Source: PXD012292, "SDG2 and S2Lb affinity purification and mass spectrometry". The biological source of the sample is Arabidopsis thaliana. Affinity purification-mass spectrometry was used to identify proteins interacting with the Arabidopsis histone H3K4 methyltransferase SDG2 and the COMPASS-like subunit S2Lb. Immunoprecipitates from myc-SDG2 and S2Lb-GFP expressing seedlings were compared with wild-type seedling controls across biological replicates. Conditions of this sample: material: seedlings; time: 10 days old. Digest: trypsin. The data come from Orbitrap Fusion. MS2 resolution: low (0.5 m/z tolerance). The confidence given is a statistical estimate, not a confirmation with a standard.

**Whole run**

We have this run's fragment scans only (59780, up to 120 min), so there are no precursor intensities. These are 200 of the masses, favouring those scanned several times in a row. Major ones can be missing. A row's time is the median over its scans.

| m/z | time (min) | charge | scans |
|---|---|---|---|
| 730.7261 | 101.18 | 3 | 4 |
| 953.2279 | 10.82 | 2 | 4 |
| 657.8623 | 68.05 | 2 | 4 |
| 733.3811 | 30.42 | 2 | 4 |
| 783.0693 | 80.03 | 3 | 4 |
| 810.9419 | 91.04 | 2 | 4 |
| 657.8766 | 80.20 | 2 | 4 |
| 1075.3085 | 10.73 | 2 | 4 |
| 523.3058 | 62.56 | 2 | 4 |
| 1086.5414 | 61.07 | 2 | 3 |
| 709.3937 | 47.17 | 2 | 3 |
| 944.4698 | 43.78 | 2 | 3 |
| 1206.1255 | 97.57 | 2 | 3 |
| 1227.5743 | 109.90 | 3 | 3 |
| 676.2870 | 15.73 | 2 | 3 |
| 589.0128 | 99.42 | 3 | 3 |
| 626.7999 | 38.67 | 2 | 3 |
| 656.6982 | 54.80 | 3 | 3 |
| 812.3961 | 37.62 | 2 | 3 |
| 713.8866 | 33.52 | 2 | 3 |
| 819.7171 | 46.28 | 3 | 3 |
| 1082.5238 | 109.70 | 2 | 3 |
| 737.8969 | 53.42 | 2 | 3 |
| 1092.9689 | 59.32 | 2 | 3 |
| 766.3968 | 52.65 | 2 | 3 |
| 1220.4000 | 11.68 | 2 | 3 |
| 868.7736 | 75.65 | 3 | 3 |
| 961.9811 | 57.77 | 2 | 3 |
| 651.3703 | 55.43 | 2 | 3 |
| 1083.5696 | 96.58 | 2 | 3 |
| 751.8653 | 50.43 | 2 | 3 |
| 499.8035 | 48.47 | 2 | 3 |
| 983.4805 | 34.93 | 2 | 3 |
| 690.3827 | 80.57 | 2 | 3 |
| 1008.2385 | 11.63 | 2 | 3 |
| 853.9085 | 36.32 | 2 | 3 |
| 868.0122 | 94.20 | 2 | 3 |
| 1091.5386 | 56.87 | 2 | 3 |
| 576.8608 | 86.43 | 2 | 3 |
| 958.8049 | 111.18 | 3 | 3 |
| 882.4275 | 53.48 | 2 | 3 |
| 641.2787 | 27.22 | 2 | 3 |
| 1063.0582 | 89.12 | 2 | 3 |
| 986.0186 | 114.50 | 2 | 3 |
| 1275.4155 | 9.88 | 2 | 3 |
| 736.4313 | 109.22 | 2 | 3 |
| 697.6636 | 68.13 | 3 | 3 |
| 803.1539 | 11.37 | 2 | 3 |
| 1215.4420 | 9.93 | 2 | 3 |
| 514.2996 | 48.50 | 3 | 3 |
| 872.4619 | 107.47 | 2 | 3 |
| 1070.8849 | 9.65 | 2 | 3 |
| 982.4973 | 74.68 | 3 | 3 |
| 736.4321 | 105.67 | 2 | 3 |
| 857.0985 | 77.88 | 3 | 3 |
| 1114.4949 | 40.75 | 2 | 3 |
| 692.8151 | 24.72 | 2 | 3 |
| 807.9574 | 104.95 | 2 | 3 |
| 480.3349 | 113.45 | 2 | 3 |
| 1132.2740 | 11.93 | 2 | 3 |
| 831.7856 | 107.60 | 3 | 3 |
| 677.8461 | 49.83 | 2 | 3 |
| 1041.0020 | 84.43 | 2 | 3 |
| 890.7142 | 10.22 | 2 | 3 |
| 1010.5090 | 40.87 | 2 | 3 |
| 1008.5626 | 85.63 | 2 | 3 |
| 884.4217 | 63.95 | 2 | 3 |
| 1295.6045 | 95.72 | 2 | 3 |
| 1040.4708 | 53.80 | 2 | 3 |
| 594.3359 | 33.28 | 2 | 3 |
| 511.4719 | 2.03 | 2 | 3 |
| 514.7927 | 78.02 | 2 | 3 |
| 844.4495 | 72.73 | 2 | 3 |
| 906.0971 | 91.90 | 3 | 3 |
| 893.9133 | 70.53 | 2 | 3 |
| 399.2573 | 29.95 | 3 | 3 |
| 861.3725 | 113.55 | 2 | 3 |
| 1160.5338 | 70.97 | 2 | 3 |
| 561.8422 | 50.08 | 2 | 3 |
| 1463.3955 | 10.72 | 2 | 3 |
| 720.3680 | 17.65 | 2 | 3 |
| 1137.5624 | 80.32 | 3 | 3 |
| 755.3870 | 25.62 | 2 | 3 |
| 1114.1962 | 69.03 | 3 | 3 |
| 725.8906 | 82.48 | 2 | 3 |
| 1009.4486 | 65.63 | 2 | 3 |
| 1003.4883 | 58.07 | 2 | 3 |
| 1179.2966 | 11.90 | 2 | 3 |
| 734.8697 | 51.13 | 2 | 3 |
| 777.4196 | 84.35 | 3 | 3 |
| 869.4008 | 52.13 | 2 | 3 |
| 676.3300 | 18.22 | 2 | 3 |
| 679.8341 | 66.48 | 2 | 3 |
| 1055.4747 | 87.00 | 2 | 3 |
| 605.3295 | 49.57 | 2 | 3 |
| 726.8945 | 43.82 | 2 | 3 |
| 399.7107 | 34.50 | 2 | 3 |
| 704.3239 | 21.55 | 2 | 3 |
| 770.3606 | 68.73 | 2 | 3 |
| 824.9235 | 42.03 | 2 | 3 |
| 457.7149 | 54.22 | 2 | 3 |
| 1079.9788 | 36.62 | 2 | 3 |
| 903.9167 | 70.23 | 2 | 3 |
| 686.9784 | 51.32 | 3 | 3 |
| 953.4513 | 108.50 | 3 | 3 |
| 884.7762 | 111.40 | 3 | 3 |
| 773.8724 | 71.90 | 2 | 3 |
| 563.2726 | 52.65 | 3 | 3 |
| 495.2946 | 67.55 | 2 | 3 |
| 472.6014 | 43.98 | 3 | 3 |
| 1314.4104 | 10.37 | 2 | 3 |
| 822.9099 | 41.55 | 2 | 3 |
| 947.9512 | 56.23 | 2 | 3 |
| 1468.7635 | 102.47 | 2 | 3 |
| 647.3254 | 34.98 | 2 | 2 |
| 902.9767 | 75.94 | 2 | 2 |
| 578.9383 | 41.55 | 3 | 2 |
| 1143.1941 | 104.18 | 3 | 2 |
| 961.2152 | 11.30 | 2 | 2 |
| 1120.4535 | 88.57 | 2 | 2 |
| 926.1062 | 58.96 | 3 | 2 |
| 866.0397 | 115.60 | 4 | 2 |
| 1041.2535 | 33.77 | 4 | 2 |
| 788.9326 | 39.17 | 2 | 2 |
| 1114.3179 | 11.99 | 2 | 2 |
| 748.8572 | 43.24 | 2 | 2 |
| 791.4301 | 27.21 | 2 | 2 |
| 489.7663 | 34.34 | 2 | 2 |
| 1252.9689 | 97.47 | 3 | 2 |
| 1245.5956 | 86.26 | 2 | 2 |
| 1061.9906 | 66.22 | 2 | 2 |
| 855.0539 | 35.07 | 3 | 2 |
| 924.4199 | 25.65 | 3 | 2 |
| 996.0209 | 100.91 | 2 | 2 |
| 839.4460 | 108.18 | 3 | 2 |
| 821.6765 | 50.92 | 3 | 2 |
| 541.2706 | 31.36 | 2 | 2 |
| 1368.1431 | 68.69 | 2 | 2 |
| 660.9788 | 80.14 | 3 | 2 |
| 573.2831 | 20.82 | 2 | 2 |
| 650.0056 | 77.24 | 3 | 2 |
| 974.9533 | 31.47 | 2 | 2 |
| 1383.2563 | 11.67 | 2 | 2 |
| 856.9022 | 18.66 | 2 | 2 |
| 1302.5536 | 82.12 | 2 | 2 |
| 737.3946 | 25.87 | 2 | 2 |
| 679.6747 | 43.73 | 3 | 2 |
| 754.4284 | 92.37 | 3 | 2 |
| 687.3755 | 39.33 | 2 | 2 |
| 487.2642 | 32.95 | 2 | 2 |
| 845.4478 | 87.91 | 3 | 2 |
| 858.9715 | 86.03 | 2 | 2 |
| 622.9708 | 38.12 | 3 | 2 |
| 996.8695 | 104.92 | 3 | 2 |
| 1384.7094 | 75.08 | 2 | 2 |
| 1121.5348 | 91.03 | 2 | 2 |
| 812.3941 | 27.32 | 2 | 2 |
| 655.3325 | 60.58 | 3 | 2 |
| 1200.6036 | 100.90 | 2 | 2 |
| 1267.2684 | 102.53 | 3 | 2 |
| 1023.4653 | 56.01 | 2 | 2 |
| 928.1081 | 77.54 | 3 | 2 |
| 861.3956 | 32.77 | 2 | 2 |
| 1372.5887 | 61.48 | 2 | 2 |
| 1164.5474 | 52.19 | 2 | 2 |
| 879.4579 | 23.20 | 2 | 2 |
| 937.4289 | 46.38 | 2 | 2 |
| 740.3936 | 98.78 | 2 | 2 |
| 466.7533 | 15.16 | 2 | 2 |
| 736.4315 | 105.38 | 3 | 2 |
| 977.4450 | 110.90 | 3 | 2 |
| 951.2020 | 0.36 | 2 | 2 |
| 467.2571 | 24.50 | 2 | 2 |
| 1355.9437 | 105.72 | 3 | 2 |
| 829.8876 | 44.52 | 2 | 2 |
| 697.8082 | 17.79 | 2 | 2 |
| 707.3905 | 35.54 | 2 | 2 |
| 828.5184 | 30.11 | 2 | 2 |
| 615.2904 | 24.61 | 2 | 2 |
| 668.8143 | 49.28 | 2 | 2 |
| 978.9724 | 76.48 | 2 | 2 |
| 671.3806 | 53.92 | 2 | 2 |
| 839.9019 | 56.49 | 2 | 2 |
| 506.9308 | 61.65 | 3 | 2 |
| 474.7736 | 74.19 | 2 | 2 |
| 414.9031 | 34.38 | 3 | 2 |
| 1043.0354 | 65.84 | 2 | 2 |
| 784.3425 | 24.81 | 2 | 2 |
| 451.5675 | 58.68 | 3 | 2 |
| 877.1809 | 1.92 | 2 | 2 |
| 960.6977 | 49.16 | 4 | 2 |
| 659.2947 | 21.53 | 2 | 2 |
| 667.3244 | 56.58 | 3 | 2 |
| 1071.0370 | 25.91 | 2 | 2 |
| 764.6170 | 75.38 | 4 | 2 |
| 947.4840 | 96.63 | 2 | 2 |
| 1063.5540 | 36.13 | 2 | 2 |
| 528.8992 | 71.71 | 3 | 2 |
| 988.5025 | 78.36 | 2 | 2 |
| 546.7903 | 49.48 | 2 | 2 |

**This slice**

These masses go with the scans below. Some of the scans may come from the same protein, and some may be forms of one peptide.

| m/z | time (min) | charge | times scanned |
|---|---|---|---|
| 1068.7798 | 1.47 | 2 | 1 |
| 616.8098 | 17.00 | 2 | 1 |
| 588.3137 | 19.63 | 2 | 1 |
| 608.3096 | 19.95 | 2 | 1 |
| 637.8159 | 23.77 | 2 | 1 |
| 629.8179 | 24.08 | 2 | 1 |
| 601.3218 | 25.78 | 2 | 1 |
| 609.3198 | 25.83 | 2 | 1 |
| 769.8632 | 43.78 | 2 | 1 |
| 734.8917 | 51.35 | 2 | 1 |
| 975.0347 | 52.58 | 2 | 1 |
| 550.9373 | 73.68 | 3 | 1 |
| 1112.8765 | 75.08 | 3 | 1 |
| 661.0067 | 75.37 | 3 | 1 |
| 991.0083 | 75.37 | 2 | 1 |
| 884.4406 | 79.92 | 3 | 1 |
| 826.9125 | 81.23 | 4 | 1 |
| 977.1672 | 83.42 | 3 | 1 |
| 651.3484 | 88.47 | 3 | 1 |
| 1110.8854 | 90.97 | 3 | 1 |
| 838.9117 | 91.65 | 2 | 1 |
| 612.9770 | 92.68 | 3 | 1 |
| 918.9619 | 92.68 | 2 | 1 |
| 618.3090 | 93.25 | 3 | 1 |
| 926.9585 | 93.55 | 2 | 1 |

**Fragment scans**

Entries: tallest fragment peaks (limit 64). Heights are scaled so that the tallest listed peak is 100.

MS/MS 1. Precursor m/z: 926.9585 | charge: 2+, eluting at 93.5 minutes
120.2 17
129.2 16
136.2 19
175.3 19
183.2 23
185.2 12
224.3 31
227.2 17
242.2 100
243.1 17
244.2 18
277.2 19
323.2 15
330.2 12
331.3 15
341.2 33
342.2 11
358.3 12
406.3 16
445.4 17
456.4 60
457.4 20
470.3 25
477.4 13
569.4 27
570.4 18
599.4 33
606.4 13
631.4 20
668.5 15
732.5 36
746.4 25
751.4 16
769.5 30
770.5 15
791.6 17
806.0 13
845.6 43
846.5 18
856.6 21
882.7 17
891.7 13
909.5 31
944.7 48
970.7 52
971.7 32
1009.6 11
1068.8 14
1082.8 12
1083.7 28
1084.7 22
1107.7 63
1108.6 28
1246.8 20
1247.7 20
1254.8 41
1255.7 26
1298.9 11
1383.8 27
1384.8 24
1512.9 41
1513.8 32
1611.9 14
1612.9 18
Sequences that fit:
  (ac)-AQVEEFYVITWNSPK	likely
From: Photosystem I reaction center subunit II-1, chloroplastic (psaD1, Q9S7H1) (or a close relative), if the peptide is right
Peaks accounted for: 244.2: y2, 331.3: y3, 445.4: y4, 631.4: y5, 732.5: y6, 845.6: y7, 944.7: y8, 1107.7: y9, 1254.8: y10, 1383.8: y11, 1512.9: y12, 1611.9: y13, 242.2: b2, 341.2: b3, 470.3: b4, 599.4: b5, 746.4: b6, 909.5: b7, 129.2: y1-H2O, 224.3: b2-H2O, 323.2: b3-H2O, 120.2: imm. F, 136.2: imm. Y, 846.5: y7 M+1, 1108.6: y9 M+1, 1255.7: y10 M+1, 1384.8: y11 M+1, 1513.8: y12 M+1, 1612.9: y13 M+1

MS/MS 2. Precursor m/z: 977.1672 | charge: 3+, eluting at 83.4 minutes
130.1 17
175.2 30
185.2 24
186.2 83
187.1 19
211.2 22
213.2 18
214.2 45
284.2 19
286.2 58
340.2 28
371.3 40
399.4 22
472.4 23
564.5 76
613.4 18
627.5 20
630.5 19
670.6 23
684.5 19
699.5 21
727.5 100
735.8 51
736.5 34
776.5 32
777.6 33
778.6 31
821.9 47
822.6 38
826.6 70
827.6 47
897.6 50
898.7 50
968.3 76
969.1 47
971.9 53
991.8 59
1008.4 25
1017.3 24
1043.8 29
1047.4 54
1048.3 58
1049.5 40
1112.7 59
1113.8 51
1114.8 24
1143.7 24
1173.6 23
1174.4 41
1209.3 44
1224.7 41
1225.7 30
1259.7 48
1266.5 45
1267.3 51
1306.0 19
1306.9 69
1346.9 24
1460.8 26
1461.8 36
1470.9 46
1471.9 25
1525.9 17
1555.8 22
Sequences that fit:
  GDLLNASYYHIVNPLFNTAVGAEVSHK	confident
From: Mitochondrial outer membrane protein porin 1 (VDAC1, Q9SRH5)
Peaks accounted for: 284.2: y2, 371.3: y3, 186.2: y3 2+, 670.6: y6, 727.5: y7, 826.6: y8, 897.6: y9, 1112.7: y11, 1259.7: y12, 630.5: y12 2+, 735.8: y14 2+, 898.7: y17 2+, 699.5: y19 3+, 1173.6: y21 2+, 1209.3: y22 2+, 1266.5: y23 2+, 286.2: b3, 399.4: b4, 1346.9: b12, 1460.8: b13, 1017.3: b18 2+, 130.1: y1-NH3, 1008.4: b18-H2O 2+, 1043.8: b19-H2O 2+, 827.6: y8 M+1, 1113.8: y11 M+1

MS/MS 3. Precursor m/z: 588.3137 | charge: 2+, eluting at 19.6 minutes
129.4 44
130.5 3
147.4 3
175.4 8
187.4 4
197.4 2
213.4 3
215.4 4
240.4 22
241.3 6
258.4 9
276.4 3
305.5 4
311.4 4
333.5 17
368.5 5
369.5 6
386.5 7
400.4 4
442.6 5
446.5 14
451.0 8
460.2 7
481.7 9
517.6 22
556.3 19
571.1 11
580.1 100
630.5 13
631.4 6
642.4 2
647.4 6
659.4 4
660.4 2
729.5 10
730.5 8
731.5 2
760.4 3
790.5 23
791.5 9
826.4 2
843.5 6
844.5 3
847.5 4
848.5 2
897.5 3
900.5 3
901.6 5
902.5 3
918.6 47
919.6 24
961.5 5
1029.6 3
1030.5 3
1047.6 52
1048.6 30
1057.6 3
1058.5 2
Sequences that fit:
  KEQC(cam)LALGTR	confident
From: Photosystem I reaction center subunit II-1, chloroplastic (psaD1, Q9S7H1) (or a close relative)
Peaks accounted for: 175.4: y1, 276.4: y2, 333.5: y3, 446.5: y4, 517.6: y5, 630.5: y6, 790.5: y7, 918.6: y8, 1047.6: y9, 258.4: b2, 386.5: b3, 659.4: b5, 843.5: b7, 901.6: y8-NH3, 1029.6: y9-H2O, 240.4: b2-H2O, 368.5: b3-H2O, 369.5: b3-NH3, 642.4: b5-NH3, 826.4: b7-NH3, 451.0: b8 2+ or y8-H2O 2+, 631.4: y6 M+1, 660.4: b5 M+1, 791.5: y7 M+1, 844.5: b7 M+1, 902.5: y8-NH3 M+1, 919.6: y8 M+1, 1048.6: y9 M+1

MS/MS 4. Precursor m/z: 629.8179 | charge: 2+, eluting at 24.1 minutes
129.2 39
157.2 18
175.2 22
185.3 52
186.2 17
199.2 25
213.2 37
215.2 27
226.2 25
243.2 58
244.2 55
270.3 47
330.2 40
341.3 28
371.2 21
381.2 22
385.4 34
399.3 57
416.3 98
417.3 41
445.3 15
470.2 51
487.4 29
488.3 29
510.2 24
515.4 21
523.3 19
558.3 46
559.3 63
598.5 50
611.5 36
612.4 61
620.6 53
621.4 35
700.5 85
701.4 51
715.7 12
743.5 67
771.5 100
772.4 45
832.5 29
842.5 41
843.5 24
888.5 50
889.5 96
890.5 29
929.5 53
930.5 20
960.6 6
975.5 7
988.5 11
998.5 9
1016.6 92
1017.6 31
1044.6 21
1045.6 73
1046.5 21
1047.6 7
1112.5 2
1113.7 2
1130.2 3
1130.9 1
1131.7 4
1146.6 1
Sequences that fit:
  (+26)-TDSSAAAAAAPATK	probable
From: Photosystem I reaction center subunit II-1, chloroplastic (psaD1, Q9S7H1)
Peaks accounted for: 416.3: y4, 487.4: y5, 558.3: y6, 700.5: y8, 771.5: y9, 842.5: y10, 929.5: y11, 1016.6: y12, 1131.7: y13, 243.2: b2, 330.2: b3, 559.3: b6, 1112.5: b13, 129.2: y1-H2O, 998.5: y12-H2O, 226.2: b2-NH3, 399.3: b4-H2O, 470.2: b5-H2O, 215.2: a2, 620.6: parent-H2O 2+, 930.5: y11 M+1, 1017.6: y12 M+1

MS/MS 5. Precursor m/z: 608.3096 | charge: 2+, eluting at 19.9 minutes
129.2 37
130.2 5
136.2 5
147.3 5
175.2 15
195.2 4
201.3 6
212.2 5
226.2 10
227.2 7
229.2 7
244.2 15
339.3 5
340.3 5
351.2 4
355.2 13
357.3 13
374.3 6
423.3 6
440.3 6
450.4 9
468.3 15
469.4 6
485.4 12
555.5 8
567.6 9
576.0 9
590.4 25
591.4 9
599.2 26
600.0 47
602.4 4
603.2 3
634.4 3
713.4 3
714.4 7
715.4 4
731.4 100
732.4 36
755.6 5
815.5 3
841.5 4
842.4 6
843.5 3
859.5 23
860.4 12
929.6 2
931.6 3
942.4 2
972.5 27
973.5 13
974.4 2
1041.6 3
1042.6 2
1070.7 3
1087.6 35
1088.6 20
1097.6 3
Sequences that fit:
  KDIQPW(ox)QER	likely
From: Photosystem II CP43 reaction center protein (psbC, P56778), if the peptide is right
Peaks accounted for: 175.2: y1, 634.4: y4, 731.4: y5, 859.5: y6, 972.5: y7, 1087.6: y8, 244.2: b2, 357.3: b3, 485.4: b4, 1041.6: b8, 713.4: y5-H2O, 714.4: y5-NH3, 841.5: y6-H2O, 842.4: y6-NH3, 226.2: b2-H2O, 339.3: b3-H2O, 340.3: b3-NH3, 468.3: b4-NH3, 599.2: parent-H2O 2+, 469.4: b4-NH3 M+1, 732.4: y5 M+1, 843.5: y6-NH3 M+1, 860.4: y6 M+1, 973.5: y7 M+1, 1042.6: b8 M+1, 1088.6: y8 M+1

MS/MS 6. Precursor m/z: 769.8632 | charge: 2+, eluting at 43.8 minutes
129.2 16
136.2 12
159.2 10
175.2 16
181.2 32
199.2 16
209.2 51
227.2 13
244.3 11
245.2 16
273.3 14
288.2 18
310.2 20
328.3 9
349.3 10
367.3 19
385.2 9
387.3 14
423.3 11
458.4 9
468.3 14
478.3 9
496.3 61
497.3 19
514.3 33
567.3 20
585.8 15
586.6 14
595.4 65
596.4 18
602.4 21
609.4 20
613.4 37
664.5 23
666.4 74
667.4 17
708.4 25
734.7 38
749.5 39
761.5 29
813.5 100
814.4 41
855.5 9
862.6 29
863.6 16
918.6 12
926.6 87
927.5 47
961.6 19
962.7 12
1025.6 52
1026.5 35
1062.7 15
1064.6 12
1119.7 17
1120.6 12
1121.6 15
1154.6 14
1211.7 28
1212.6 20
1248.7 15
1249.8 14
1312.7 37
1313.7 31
Sequences that fit:
  (ac)-SPTGEVIFGGETM(ox)R	possible
From: Photosystem II CP43 reaction center protein (psbC, P56778), if the peptide is right
Peaks accounted for: 175.2: y1, 423.3: y3, 609.4: y5, 666.4: y6, 813.5: y7, 926.6: y8, 1025.6: y9, 1154.6: y10, 1211.7: y11, 1312.7: y12, 227.2: b2, 328.3: b3, 385.2: b4, 514.3: b5, 613.4: b6, 209.2: b2-H2O, 310.2: b3-H2O, 367.3: b4-H2O, 496.3: b5-H2O, 595.4: b6-H2O, 708.4: b7-H2O, 855.5: b8-H2O, 199.2: a2, 497.3: b5-H2O M+1, 596.4: b6-H2O M+1, 667.4: y6 M+1, 814.4: y7 M+1, 927.5: y8 M+1, 1026.5: y9 M+1, 1212.6: y11 M+1, 1313.7: y12 M+1

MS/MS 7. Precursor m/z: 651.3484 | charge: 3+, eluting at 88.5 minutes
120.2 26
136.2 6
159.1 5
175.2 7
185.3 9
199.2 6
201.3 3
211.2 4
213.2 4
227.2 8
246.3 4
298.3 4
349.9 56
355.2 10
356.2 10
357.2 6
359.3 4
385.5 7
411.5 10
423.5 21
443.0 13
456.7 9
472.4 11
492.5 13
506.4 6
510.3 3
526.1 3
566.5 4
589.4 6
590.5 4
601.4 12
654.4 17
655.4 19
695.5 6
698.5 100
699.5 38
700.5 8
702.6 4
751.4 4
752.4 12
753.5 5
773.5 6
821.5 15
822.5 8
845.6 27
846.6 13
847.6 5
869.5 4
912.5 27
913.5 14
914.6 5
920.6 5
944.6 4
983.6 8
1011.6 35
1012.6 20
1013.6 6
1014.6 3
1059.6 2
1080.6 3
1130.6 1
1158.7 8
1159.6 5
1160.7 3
Sequences that fit:
  EKKYNSIFPFPLESPR	probable
From: NYN domain-containing protein (AN1_LOCUS590, A0A654E897)
Peaks accounted for: 175.2: y1, 359.3: y3, 601.4: y5, 698.5: y6, 349.9: y6 2+, 845.6: y7, 702.6: y12 2+, 423.5: y7 2+ or b7-H2O 2+, 120.2: imm. F, 136.2: imm. Y, 699.5: y6 M+1

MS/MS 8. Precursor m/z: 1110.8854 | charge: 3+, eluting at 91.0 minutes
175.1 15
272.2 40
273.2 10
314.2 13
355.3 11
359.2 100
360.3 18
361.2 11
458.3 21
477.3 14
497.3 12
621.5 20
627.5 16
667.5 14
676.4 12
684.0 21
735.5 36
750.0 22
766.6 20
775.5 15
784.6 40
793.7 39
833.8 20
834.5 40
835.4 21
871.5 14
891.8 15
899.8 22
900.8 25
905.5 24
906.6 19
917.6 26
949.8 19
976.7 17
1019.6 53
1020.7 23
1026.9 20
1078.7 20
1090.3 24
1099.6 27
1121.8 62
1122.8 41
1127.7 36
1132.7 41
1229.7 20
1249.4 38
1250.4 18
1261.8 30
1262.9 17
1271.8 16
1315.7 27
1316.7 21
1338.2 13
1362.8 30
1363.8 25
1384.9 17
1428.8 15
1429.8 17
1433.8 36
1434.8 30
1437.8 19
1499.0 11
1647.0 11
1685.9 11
Sequences that fit:
  (+26)-SAEYMTHAPLGSLNSVGGVATEINAVNYVSPR	unlikely
From: Photosystem II CP43 reaction center protein (psbC, P56778), if the peptide is right
Peaks accounted for: 175.1: y1, 272.2: y2, 359.2: y3, 458.3: y4, 621.5: y5, 735.5: y6, 834.5: y7, 905.5: y8, 1019.6: y9, 1132.7: y10, 1261.8: y11, 1362.8: y12, 1433.8: y13, 1647.0: y16, 314.2: b3, 477.3: b4, 355.3: b6 2+, 1127.7: b10, 1271.8: b12, 750.0: b14 2+, 793.7: b15 2+, 871.5: b17 2+, 899.8: b18 2+, 949.8: b19 2+, 1249.4: b25 2+, 1099.6: a10, 360.3: y3 M+1, 835.4: y7 M+1, 1020.7: y9 M+1, 1262.9: y11 M+1, 1363.8: y12 M+1, 1434.8: y13 M+1

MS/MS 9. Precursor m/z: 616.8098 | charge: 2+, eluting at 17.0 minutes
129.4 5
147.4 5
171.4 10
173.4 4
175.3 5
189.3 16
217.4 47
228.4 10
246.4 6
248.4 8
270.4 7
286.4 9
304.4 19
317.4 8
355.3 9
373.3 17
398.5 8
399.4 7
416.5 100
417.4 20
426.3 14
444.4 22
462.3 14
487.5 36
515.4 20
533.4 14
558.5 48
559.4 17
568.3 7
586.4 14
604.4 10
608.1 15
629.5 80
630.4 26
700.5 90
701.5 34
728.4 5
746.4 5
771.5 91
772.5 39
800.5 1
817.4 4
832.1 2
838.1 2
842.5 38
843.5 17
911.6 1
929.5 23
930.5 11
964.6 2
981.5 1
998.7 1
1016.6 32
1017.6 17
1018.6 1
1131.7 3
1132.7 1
Against scan 4, the neutral mass is about 26.02 Da lighter. The peaks in common include that scan's y5, y6, y8, y9, y10, y11, y12 and y13. Moved by the same mass: that scan's b2 to 217.4, b3 to 304.4, b6 to 533.4.
Sequences that fit:
  TDSSAAAAAAPATK	confident
From: Photosystem I reaction center subunit II-1, chloroplastic (psaD1, Q9S7H1)
Peaks accounted for: 147.4: y1, 248.4: y2, 416.5: y4, 487.5: y5, 558.5: y6, 629.5: y7, 700.5: y8, 771.5: y9, 842.5: y10, 929.5: y11, 1016.6: y12, 1131.7: y13, 217.4: b2, 304.4: b3, 462.3: b5, 533.4: b6, 604.4: b7, 746.4: b9, 817.4: b10, 129.4: y1-H2O, 398.5: y4-H2O, 911.6: y11-H2O, 998.7: y12-H2O, 286.4: b3-H2O, 373.3: b4-H2O, 444.4: b5-H2O, 515.4: b6-H2O, 586.4: b7-H2O, 728.4: b9-H2O, 189.3: a2, 608.1: parent-H2O 2+, 417.4: y4 M+1, 559.4: y6 M+1, 630.4: y7 M+1, 701.5: y8 M+1, 772.5: y9 M+1, 843.5: y10 M+1, 930.5: y11 M+1, 1017.6: y12 M+1, 1132.7: y13 M+1

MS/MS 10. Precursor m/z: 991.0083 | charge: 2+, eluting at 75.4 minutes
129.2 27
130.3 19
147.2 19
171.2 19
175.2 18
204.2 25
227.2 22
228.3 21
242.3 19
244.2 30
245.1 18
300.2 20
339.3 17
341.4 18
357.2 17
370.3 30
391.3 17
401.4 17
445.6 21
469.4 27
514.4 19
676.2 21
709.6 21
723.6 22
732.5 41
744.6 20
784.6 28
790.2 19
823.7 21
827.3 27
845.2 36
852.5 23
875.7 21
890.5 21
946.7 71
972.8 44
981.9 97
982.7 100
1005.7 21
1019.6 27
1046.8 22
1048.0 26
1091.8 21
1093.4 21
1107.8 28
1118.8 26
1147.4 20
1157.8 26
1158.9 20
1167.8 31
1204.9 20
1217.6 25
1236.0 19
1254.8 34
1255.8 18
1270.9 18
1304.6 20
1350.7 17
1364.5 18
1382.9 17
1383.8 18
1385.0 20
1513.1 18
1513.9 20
Sequences that fit:
  (ac)-KAQVEEFYVITWNSPK	likely
From: Photosystem I reaction center subunit II-1, chloroplastic (psaD1, Q9S7H1) (or a close relative), if the peptide is right
Peaks accounted for: 147.2: y1, 244.2: y2, 445.6: y4, 732.5: y6, 845.2: y7, 1107.8: y9, 1254.8: y10, 1383.8: y11, 171.2: b1, 242.3: b2, 370.3: b3, 469.4: b4, 1350.7: b11, 129.2: y1-H2O, 227.2: y2-NH3, 709.6: b6-H2O, 1019.6: b8-H2O, 1118.8: b9-H2O, 981.9: parent-H2O 2+, 1255.8: y10 M+1

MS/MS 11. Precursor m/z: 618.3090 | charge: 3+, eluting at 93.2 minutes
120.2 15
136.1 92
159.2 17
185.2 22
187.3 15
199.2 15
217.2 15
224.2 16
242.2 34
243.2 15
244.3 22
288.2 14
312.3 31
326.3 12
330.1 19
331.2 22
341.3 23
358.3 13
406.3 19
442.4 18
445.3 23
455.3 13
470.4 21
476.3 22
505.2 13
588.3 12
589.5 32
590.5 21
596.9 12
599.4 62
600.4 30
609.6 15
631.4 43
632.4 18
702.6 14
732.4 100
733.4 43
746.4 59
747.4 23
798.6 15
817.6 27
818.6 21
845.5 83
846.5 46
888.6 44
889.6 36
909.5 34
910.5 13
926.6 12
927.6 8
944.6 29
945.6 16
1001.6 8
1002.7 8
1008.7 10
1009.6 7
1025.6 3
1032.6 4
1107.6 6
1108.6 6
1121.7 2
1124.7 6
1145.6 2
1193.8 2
Sequences that fit:
  (ac)-AQVEEFYVITWNSPK	probable
From: Photosystem I reaction center subunit II-1, chloroplastic (psaD1, Q9S7H1) (or a close relative)
Peaks accounted for: 244.3: y2, 331.2: y3, 445.3: y4, 631.4: y5, 732.4: y6, 845.5: y7, 944.6: y8, 1107.6: y9, 242.2: b2, 341.3: b3, 470.4: b4, 599.4: b5, 746.4: b6, 909.5: b7, 455.3: b7 2+, 1008.7: b8, 1121.7: b9, 224.2: b2-H2O, 120.2: imm. F, 136.1: imm. Y, 159.2: imm. W, 600.4: b5 M+1, 632.4: y5 M+1, 733.4: y6 M+1, 747.4: b6 M+1, 846.5: y7 M+1, 910.5: b7 M+1, 945.6: y8 M+1, 1009.6: b8 M+1

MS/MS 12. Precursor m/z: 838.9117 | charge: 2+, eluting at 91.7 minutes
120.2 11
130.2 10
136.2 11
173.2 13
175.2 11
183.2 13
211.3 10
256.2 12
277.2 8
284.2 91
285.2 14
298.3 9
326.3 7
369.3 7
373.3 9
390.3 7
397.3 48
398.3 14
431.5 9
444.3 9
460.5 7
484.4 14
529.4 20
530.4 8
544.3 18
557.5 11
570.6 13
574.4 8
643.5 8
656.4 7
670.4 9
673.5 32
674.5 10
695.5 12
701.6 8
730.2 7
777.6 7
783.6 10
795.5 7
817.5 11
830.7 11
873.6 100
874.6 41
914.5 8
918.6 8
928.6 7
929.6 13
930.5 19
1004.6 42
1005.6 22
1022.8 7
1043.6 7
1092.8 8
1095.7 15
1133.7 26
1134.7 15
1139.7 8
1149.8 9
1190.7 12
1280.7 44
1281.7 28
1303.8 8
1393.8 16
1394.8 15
Sequences that fit:
  (+26)-EQIFEMPTGGAAIMR	possible
From: Photosystem I reaction center subunit II-1, chloroplastic (psaD1, Q9S7H1) (or a close relative), if the peptide is right
Peaks accounted for: 175.2: y1, 873.6: y9, 1004.6: y10, 1133.7: y11, 1280.7: y12, 1393.8: y13, 284.2: b2, 397.3: b3, 544.3: b4, 673.5: b5, 656.4: b5-NH3, 256.2: a2, 369.3: a3, 120.2: imm. F, 398.3: b3 M+1, 674.5: b5 M+1, 874.6: y9 M+1, 1005.6: y10 M+1, 1134.7: y11 M+1, 1281.7: y12 M+1, 1394.8: y13 M+1

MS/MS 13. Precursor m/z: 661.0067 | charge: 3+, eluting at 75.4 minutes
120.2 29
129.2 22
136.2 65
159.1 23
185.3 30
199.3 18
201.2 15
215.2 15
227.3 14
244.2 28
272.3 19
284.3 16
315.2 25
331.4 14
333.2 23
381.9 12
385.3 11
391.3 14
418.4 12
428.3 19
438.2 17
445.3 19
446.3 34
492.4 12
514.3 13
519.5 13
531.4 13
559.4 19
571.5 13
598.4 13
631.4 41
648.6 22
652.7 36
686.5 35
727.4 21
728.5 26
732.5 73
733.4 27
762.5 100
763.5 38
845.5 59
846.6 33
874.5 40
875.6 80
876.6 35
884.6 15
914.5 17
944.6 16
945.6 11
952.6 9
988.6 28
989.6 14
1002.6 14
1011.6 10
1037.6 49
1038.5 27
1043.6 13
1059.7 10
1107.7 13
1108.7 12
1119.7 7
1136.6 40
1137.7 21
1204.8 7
Sequences that fit:
  (ac)-KAQVEEFYVITWNSPK	unlikely
From: Photosystem I reaction center subunit II-1, chloroplastic (psaD1, Q9S7H1) (or a close relative), if the peptide is right
Peaks accounted for: 244.2: y2, 331.4: y3, 445.3: y4, 631.4: y5, 732.5: y6, 845.5: y7, 944.6: y8, 1107.7: y9, 598.4: b5, 727.4: b6, 874.5: b7, 1037.6: b8, 519.5: b8 2+, 1136.6: b9, 129.2: y1-H2O, 428.3: y4-NH3, 1119.7: b9-NH3, 120.2: imm. F, 136.2: imm. Y, 159.1: imm. W, 733.4: y6 M+1, 846.6: y7 M+1, 945.6: y8 M+1, 1038.5: b8 M+1, 1108.7: y9 M+1, 1137.7: b9 M+1

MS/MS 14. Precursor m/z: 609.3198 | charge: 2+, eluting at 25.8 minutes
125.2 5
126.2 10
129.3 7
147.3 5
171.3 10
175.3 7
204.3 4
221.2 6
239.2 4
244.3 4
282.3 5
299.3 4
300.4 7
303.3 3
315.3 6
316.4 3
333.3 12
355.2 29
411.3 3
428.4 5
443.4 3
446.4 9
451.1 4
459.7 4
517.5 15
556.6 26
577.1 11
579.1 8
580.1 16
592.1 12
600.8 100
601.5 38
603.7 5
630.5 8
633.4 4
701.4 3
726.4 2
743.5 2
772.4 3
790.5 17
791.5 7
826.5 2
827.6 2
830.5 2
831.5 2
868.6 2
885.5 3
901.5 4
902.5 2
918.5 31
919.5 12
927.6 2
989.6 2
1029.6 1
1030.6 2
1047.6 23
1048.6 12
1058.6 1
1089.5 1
Against scan 3, the neutral mass is about 42.01 Da heavier. Shared peaks include that scan's y1, y3, y4, y5, y6, y7, y8 and y9. Shifted by that mass: that scan's b2 to 300.4, b5 to 701.4, b7 to 885.5.
Sequences that fit:
  (ac)-KEQC(cam)LALGTR	probable
From: Photosystem I reaction center subunit II-1, chloroplastic (psaD1, Q9S7H1) (or a close relative)
Peaks accounted for: 175.3: y1, 333.3: y3, 446.4: y4, 517.5: y5, 630.5: y6, 790.5: y7, 918.5: y8, 1047.6: y9, 171.3: b1, 300.4: b2, 701.4: b5, 772.4: b6, 885.5: b7, 315.3: y3-H2O, 901.5: y8-NH3, 1029.6: y9-H2O, 1030.6: y9-NH3, 282.3: b2-H2O, 411.3: b3-NH3, 868.6: b7-NH3, 600.8: parent-H2O 2+, 791.5: y7 M+1, 902.5: y8-NH3 M+1, 919.5: y8 M+1, 1048.6: y9 M+1

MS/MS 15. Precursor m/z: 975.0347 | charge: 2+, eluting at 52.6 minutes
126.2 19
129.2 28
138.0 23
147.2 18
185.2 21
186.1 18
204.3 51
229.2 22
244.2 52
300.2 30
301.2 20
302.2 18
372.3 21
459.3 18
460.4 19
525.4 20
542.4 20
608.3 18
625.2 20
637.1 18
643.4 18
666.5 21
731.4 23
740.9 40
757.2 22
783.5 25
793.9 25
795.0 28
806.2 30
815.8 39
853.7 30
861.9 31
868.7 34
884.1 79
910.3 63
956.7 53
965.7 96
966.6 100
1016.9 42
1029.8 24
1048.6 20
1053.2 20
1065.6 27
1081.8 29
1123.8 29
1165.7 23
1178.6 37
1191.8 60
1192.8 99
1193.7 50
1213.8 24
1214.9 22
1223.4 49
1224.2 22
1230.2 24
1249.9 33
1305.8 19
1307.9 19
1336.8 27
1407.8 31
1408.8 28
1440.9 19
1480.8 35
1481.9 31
Sequences that fit:
  VNSAGIASALIQHEWKPK	confident
From: Mitochondrial outer membrane protein porin 1 (VDAC1, Q9SRH5)
Peaks accounted for: 147.2: y1, 244.2: y2, 1065.6: y8, 1178.6: y9, 1249.9: y10, 1336.8: y11, 1407.8: y12, 868.7: y16 2+, 542.4: b6, 853.7: b16 2+, 129.2: y1-H2O, 1048.6: y8-NH3, 525.4: b6-NH3, 372.3: y3 or b4, 965.7: parent-H2O 2+, 1408.8: y12 M+1

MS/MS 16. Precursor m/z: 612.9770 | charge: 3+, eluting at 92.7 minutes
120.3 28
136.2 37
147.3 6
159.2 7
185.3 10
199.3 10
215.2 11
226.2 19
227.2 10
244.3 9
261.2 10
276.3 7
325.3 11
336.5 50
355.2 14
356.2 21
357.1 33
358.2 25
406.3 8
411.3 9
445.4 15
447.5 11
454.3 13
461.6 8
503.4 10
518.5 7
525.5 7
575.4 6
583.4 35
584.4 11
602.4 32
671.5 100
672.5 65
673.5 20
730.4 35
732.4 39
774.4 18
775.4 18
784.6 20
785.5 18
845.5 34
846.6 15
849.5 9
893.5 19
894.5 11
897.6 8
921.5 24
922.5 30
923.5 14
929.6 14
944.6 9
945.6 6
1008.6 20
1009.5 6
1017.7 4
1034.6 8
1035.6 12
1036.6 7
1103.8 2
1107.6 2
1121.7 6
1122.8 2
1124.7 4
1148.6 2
Relative to scan 11, this peptide measures about 16.00 Da lighter. The peaks in common include scan 11's y2, y4, y6, y7, y8 and y9. Moved by the same mass: scan 11's b2 to 226.2, b3 to 325.3, b4 to 454.3, b5 to 583.4, b6 to 730.4.
Sequences that fit:
  (+26)-AQVEEFYVITWNSPK	probable
From: Photosystem I reaction center subunit II-1, chloroplastic (psaD1, Q9S7H1) (or a close relative)
Peaks accounted for: 147.3: y1, 244.3: y2, 445.4: y4, 732.4: y6, 845.5: y7, 944.6: y8, 1107.6: y9, 226.2: b2, 325.3: b3, 454.3: b4, 583.4: b5, 730.4: b6, 893.5: b7, 447.5: b7 2+, 120.3: imm. F, 136.2: imm. Y, 159.2: imm. W, 584.4: b5 M+1, 846.6: y7 M+1, 894.5: b7 M+1, 945.6: y8 M+1

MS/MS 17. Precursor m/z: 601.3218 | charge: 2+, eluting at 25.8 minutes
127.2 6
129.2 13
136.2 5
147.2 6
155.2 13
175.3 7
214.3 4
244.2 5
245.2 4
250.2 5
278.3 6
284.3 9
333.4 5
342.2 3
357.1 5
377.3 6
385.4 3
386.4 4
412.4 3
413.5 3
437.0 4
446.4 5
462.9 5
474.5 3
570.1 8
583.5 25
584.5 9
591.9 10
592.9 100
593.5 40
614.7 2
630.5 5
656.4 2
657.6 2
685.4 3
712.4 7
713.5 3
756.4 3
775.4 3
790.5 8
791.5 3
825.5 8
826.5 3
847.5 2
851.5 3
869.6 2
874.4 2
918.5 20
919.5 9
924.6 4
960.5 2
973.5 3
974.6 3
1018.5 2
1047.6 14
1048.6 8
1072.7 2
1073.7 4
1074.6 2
Relative to scan 3, this peptide measures about 26.02 Da heavier. The peaks in common include that scan's y1, y3, y4, y6, y7, y8 and y9. Moved by the same mass: that scan's b2 to 284.3, b3 to 412.4, b5 to 685.4, b7 to 869.6.
Sequences that fit:
  (+26)-KEQC(cam)LALGTR	likely
From: Photosystem I reaction center subunit II-1, chloroplastic (psaD1, Q9S7H1) (or a close relative), if the peptide is right
Peaks accounted for: 175.3: y1, 333.4: y3, 446.4: y4, 630.5: y6, 790.5: y7, 918.5: y8, 1047.6: y9, 155.2: b1, 284.3: b2, 412.4: b3, 685.4: b5, 756.4: b6, 869.6: b7, 851.5: b7-H2O, 127.2: a1, 791.5: y7 M+1, 919.5: y8 M+1, 1048.6: y9 M+1

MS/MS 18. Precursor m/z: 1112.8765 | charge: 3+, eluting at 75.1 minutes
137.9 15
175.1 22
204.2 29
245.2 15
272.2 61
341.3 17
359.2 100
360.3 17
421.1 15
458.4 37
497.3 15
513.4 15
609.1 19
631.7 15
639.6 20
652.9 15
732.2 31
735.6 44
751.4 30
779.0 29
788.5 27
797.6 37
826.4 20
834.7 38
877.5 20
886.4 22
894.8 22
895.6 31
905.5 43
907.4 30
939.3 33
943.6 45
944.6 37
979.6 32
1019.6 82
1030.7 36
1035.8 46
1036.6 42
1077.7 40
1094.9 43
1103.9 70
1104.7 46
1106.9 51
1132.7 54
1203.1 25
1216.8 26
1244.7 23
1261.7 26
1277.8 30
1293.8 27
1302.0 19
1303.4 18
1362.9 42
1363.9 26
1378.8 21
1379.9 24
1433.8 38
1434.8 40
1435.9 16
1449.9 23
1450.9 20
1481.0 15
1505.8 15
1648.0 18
Sequences that fit: no confident match

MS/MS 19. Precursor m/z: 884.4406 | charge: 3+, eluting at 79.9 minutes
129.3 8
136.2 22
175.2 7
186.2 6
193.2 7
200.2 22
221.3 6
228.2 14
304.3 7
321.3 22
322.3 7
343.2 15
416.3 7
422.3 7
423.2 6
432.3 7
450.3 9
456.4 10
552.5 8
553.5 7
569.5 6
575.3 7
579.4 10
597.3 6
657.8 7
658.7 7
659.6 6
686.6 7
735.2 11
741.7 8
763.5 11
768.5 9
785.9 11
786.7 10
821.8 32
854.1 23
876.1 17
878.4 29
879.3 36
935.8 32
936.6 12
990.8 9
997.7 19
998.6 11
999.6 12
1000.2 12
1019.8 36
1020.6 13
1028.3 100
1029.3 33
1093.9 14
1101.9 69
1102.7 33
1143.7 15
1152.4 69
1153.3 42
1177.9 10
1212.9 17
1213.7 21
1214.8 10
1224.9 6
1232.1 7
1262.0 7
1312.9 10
Sequences that fit:
  GAGYTFGQDIAAQFNHNNGLSLISR	confident
From: Serine/threonine-protein phosphatase PP2A-2 catalytic subunit (PP2A2, Q07098)
Peaks accounted for: 175.2: y1, 575.3: y5, 686.6: y12 2+, 785.9: y14 2+, 821.8: y15 2+, 935.8: y17 2+, 999.6: y18 2+, 1028.3: y19 2+, 1101.9: y20 2+, 768.5: y21 3+, 1262.0: y23 2+, 129.3: b2, 186.2: b3, 450.3: b5, 597.3: b6, 432.3: b5-H2O, 579.4: b6-H2O, 879.3: b9-H2O, 1152.4: y21 2+ or b12, 136.2: imm. Y

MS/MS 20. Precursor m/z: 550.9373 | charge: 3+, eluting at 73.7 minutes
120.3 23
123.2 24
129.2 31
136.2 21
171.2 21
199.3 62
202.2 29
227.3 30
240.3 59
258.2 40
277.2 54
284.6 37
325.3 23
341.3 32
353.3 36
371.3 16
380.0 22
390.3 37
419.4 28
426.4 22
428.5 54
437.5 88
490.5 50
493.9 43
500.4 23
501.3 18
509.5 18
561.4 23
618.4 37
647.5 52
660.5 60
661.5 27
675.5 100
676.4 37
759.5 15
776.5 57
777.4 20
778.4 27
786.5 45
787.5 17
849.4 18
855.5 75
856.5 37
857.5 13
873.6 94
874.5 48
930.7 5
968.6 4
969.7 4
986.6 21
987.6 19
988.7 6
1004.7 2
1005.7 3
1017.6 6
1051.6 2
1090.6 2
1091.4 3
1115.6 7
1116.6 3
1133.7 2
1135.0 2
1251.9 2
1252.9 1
Sequences that fit:
  EQIFEMPTGGAAIMR	confident
From: Photosystem I reaction center subunit II-1, chloroplastic (psaD1, Q9S7H1) (or a close relative)
Peaks accounted for: 419.4: y3, 490.5: y4, 561.4: y5, 618.4: y6, 675.5: y7, 776.5: y8, 873.6: y9, 437.5: y9 2+, 1004.7: y10, 1133.7: y11, 258.2: b2, 371.3: b3, 647.5: b5, 778.4: b6, 1090.6: b10, 759.5: y8-NH3, 380.0: y8-H2O 2+, 986.6: y10-H2O, 1115.6: y11-H2O, 353.3: b3-H2O, 500.4: b4-H2O, 120.3: imm. F, 676.4: y7 M+1, 777.4: y8 M+1, 874.5: y9 M+1

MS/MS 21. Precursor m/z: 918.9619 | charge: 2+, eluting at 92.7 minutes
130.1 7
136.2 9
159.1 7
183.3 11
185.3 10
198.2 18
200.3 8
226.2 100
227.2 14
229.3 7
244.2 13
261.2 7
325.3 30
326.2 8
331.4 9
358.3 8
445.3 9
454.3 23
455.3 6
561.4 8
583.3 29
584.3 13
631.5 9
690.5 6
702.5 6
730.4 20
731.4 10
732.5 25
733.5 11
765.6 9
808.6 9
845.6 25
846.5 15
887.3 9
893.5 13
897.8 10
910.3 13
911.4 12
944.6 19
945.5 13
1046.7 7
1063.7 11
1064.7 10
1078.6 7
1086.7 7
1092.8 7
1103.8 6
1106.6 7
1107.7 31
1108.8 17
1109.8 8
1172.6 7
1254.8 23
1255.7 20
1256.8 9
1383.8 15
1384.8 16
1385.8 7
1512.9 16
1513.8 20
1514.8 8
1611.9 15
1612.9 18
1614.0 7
The same neutral mass as scan 16, in a different charge state and at about the same time. The peaks in common include that scan's b6, b7, y2, y4, y6, y7, y8 and y9.
Sequences that fit:
  (+26)-AQVEEFYVITWNSPK	probable
From: Photosystem I reaction center subunit II-1, chloroplastic (psaD1, Q9S7H1) (or a close relative)
Peaks accounted for: 244.2: y2, 331.4: y3, 445.3: y4, 631.5: y5, 732.5: y6, 845.6: y7, 944.6: y8, 1107.7: y9, 1254.8: y10, 1383.8: y11, 1512.9: y12, 1611.9: y13, 226.2: b2, 325.3: b3, 454.3: b4, 583.3: b5, 730.4: b6, 893.5: b7, 130.1: y1-NH3, 198.2: a2, 702.5: a6, 910.3: parent-H2O 2+, 136.2: imm. Y, 159.1: imm. W, 455.3: b4 M+1, 584.3: b5 M+1, 731.4: b6 M+1, 733.5: y6 M+1, 846.5: y7 M+1, 945.5: y8 M+1, 1108.8: y9 M+1, 1255.7: y10 M+1, 1384.8: y11 M+1, 1612.9: y13 M+1

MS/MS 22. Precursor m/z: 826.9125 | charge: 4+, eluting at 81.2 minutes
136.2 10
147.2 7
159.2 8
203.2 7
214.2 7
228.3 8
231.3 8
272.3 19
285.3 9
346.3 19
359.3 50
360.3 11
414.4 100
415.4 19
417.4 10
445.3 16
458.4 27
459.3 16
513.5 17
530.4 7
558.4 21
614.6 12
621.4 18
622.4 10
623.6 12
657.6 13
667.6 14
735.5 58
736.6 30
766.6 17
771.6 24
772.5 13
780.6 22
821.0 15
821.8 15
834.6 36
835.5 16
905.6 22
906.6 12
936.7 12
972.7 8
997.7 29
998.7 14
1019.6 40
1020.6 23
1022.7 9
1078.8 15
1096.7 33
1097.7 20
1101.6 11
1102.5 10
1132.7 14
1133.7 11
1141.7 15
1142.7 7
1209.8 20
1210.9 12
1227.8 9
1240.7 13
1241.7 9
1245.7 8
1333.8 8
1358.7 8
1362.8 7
Sequences that fit:
  SAEYMTHAPLGSLNSVGGVATEINAVNYVSPR	confident
From: Photosystem II CP43 reaction center protein (psbC, P56778)
Peaks accounted for: 272.3: y2, 359.3: y3, 458.4: y4, 621.4: y5, 735.5: y6, 834.6: y7, 905.6: y8, 1019.6: y9, 1132.7: y10, 1362.8: y12, 159.2: b2, 1101.6: b10, 1245.7: b12, 623.6: b12 2+, 1358.7: b13, 780.6: b15 2+, 936.7: b19 2+, 1022.7: b21 2+, 821.0: b16-H2O 2+, 1333.8: b27-H2O 2+, 136.2: imm. Y, 360.3: y3 M+1, 736.6: y6 M+1, 835.5: y7 M+1, 906.6: y8 M+1, 1020.6: y9 M+1, 1133.7: y10 M+1

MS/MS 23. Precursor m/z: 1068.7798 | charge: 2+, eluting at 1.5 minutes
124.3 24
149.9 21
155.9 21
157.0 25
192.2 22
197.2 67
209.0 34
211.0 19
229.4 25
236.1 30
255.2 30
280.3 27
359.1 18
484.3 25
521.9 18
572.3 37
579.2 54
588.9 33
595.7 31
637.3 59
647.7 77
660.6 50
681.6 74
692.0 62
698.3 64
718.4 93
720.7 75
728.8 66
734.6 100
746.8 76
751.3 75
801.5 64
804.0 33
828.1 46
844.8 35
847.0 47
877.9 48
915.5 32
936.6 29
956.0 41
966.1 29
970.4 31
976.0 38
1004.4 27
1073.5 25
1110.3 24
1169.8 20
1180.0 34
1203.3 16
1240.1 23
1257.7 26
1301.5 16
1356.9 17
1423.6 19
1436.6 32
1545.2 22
Sequences that fit: not identified

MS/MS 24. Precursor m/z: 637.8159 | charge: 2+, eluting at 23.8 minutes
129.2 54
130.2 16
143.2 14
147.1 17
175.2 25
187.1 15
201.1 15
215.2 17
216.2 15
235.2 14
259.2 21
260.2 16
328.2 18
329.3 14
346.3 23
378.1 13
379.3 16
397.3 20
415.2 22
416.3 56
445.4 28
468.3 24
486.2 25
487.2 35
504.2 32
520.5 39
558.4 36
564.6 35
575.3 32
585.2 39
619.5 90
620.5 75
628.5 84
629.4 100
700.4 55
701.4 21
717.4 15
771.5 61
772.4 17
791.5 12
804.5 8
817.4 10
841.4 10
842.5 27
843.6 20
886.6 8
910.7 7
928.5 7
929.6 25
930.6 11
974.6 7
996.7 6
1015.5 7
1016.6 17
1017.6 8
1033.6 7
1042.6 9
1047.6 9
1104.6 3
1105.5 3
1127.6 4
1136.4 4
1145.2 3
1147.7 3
Compared with scan 9, this peptide measures about 42.01 Da heavier. Recurring here: scan 9's y5, y6, y7, y8, y9, y10, y11 and y12. Shifted by that mass: scan 9's b2 to 259.2, b3 to 346.3, b5 to 504.2, b6 to 575.3.
Sequences that fit:
  (ac)-TDSSAAAAAAPATK	likely
From: Photosystem I reaction center subunit II-1, chloroplastic (psaD1, Q9S7H1), if the peptide is right
Peaks accounted for: 147.1: y1, 416.3: y4, 487.2: y5, 558.4: y6, 629.4: y7, 700.4: y8, 771.5: y9, 842.5: y10, 929.6: y11, 1016.6: y12, 259.2: b2, 346.3: b3, 504.2: b5, 575.3: b6, 717.4: b8, 129.2: y1-H2O, 328.2: b3-H2O, 415.2: b4-H2O, 486.2: b5-H2O, 841.4: b10-H2O, 928.5: a11, 628.5: parent-H2O 2+, 701.4: y8 M+1, 772.4: y9 M+1, 930.6: y11 M+1, 1017.6: y12 M+1

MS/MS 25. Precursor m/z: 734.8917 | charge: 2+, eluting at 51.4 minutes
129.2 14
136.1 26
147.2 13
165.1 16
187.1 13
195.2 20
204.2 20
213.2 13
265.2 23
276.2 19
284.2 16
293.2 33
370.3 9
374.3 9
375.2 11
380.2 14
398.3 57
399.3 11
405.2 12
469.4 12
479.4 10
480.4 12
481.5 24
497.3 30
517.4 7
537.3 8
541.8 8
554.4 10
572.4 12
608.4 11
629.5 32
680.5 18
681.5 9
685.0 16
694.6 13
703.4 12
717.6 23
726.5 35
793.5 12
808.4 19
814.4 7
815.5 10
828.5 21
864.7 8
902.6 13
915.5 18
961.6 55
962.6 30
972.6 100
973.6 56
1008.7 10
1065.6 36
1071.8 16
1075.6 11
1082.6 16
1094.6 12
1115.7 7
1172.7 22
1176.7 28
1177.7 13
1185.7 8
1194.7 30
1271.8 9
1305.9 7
Sequences that fit:
  (ac)-LGANVGSAQGPTGLGK	likely
From: Photosystem II CP43 reaction center protein (psbC, P56778), if the peptide is right
Peaks accounted for: 147.2: y1, 204.2: y2, 374.3: y4, 572.4: y6, 629.5: y7, 828.5: y9, 915.5: y10, 972.6: y11, 1071.8: y12, 1185.7: y13, 213.2: b2, 284.2: b3, 398.3: b4, 497.3: b5, 554.4: b6, 129.2: y1-H2O, 187.1: y2-NH3, 195.2: b2-H2O, 380.2: b4-H2O, 479.4: b5-H2O, 480.4: b5-NH3, 537.3: b6-NH3, 1305.9: b15-NH3, 370.3: a4, 469.4: a5, 399.3: b4 M+1, 973.6: y11 M+1

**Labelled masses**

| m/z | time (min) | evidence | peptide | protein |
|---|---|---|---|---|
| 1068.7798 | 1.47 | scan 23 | unassigned | - |
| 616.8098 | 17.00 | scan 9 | TDSSAAAAAAPATK | psaD1 |
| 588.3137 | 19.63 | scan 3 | KEQC(cam)LALGTR | psaD1 (or a close relative) |
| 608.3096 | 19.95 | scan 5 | KDIQPW(ox)QER (uncertain) | psbC, if the peptide is right |
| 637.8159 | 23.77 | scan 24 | (ac)-TDSSAAAAAAPATK (uncertain) | psaD1, if the peptide is right |
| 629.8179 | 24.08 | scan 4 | (+26)-TDSSAAAAAAPATK | psaD1 |
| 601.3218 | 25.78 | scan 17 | (+26)-KEQC(cam)LALGTR (uncertain) | psaD1 (or a close relative), if the peptide is right |
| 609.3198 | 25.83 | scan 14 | (ac)-KEQC(cam)LALGTR | psaD1 (or a close relative) |
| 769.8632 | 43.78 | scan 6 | (ac)-SPTGEVIFGGETM(ox)R (only a guess) | psbC, if the peptide is right |
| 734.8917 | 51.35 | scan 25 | (ac)-LGANVGSAQGPTGLGK (uncertain) | psbC, if the peptide is right |
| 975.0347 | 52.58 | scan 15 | VNSAGIASALIQHEWKPK | VDAC1 |
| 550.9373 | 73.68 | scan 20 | EQIFEMPTGGAAIMR | psaD1 (or a close relative) |
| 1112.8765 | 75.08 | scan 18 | unassigned | - |
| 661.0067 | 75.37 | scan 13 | (ac)-KAQVEEFYVITWNSPK (only a guess) | psaD1 (or a close relative), if the peptide is right |
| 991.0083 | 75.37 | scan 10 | (ac)-KAQVEEFYVITWNSPK (uncertain) | psaD1 (or a close relative), if the peptide is right |
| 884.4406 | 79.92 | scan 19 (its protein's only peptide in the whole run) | GAGYTFGQDIAAQFNHNNGLSLISR | PP2A2 (rests on one peptide) |
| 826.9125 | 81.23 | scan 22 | SAEYMTHAPLGSLNSVGGVATEINAVNYVSPR | psbC |
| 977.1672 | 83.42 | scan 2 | GDLLNASYYHIVNPLFNTAVGAEVSHK | VDAC1 |
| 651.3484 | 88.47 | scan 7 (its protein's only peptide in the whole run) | EKKYNSIFPFPLESPR | NYN domain-containing protein (A0A654E897) (rests on one peptide) |
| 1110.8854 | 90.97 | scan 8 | (+26)-SAEYMTHAPLGSLNSVGGVATEINAVNYVSPR (only a guess) | psbC, if the peptide is right |
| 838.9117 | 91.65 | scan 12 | (+26)-EQIFEMPTGGAAIMR (only a guess) | psaD1 (or a close relative), if the peptide is right |
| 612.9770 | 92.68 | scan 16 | (+26)-AQVEEFYVITWNSPK | psaD1 (or a close relative) |
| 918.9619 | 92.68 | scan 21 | (+26)-AQVEEFYVITWNSPK | psaD1 (or a close relative) |
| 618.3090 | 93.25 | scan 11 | (ac)-AQVEEFYVITWNSPK | psaD1 (or a close relative) |
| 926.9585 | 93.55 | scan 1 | (ac)-AQVEEFYVITWNSPK (uncertain) | psaD1 (or a close relative), if the peptide is right |

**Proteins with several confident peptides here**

- Scans 2 and 15: 2 peptides of Mitochondrial outer membrane protein porin 1 (VDAC1, Q9SRH5). These scans cover residues 179-205 and 231-248 of its 276 residues.
- Scans 3, 4, 9, 11, 14, 16, 20 and 21: 4 peptides of Photosystem I reaction center subunit II-1, chloroplastic (psaD1, Q9S7H1). These scans cover residues 48-61, 92-121 and 132-141 of its 208 residues. 3 of the peptides could also come from a close relative. Scans 1, 10, 12, 13, 17 and 24 may belong here too.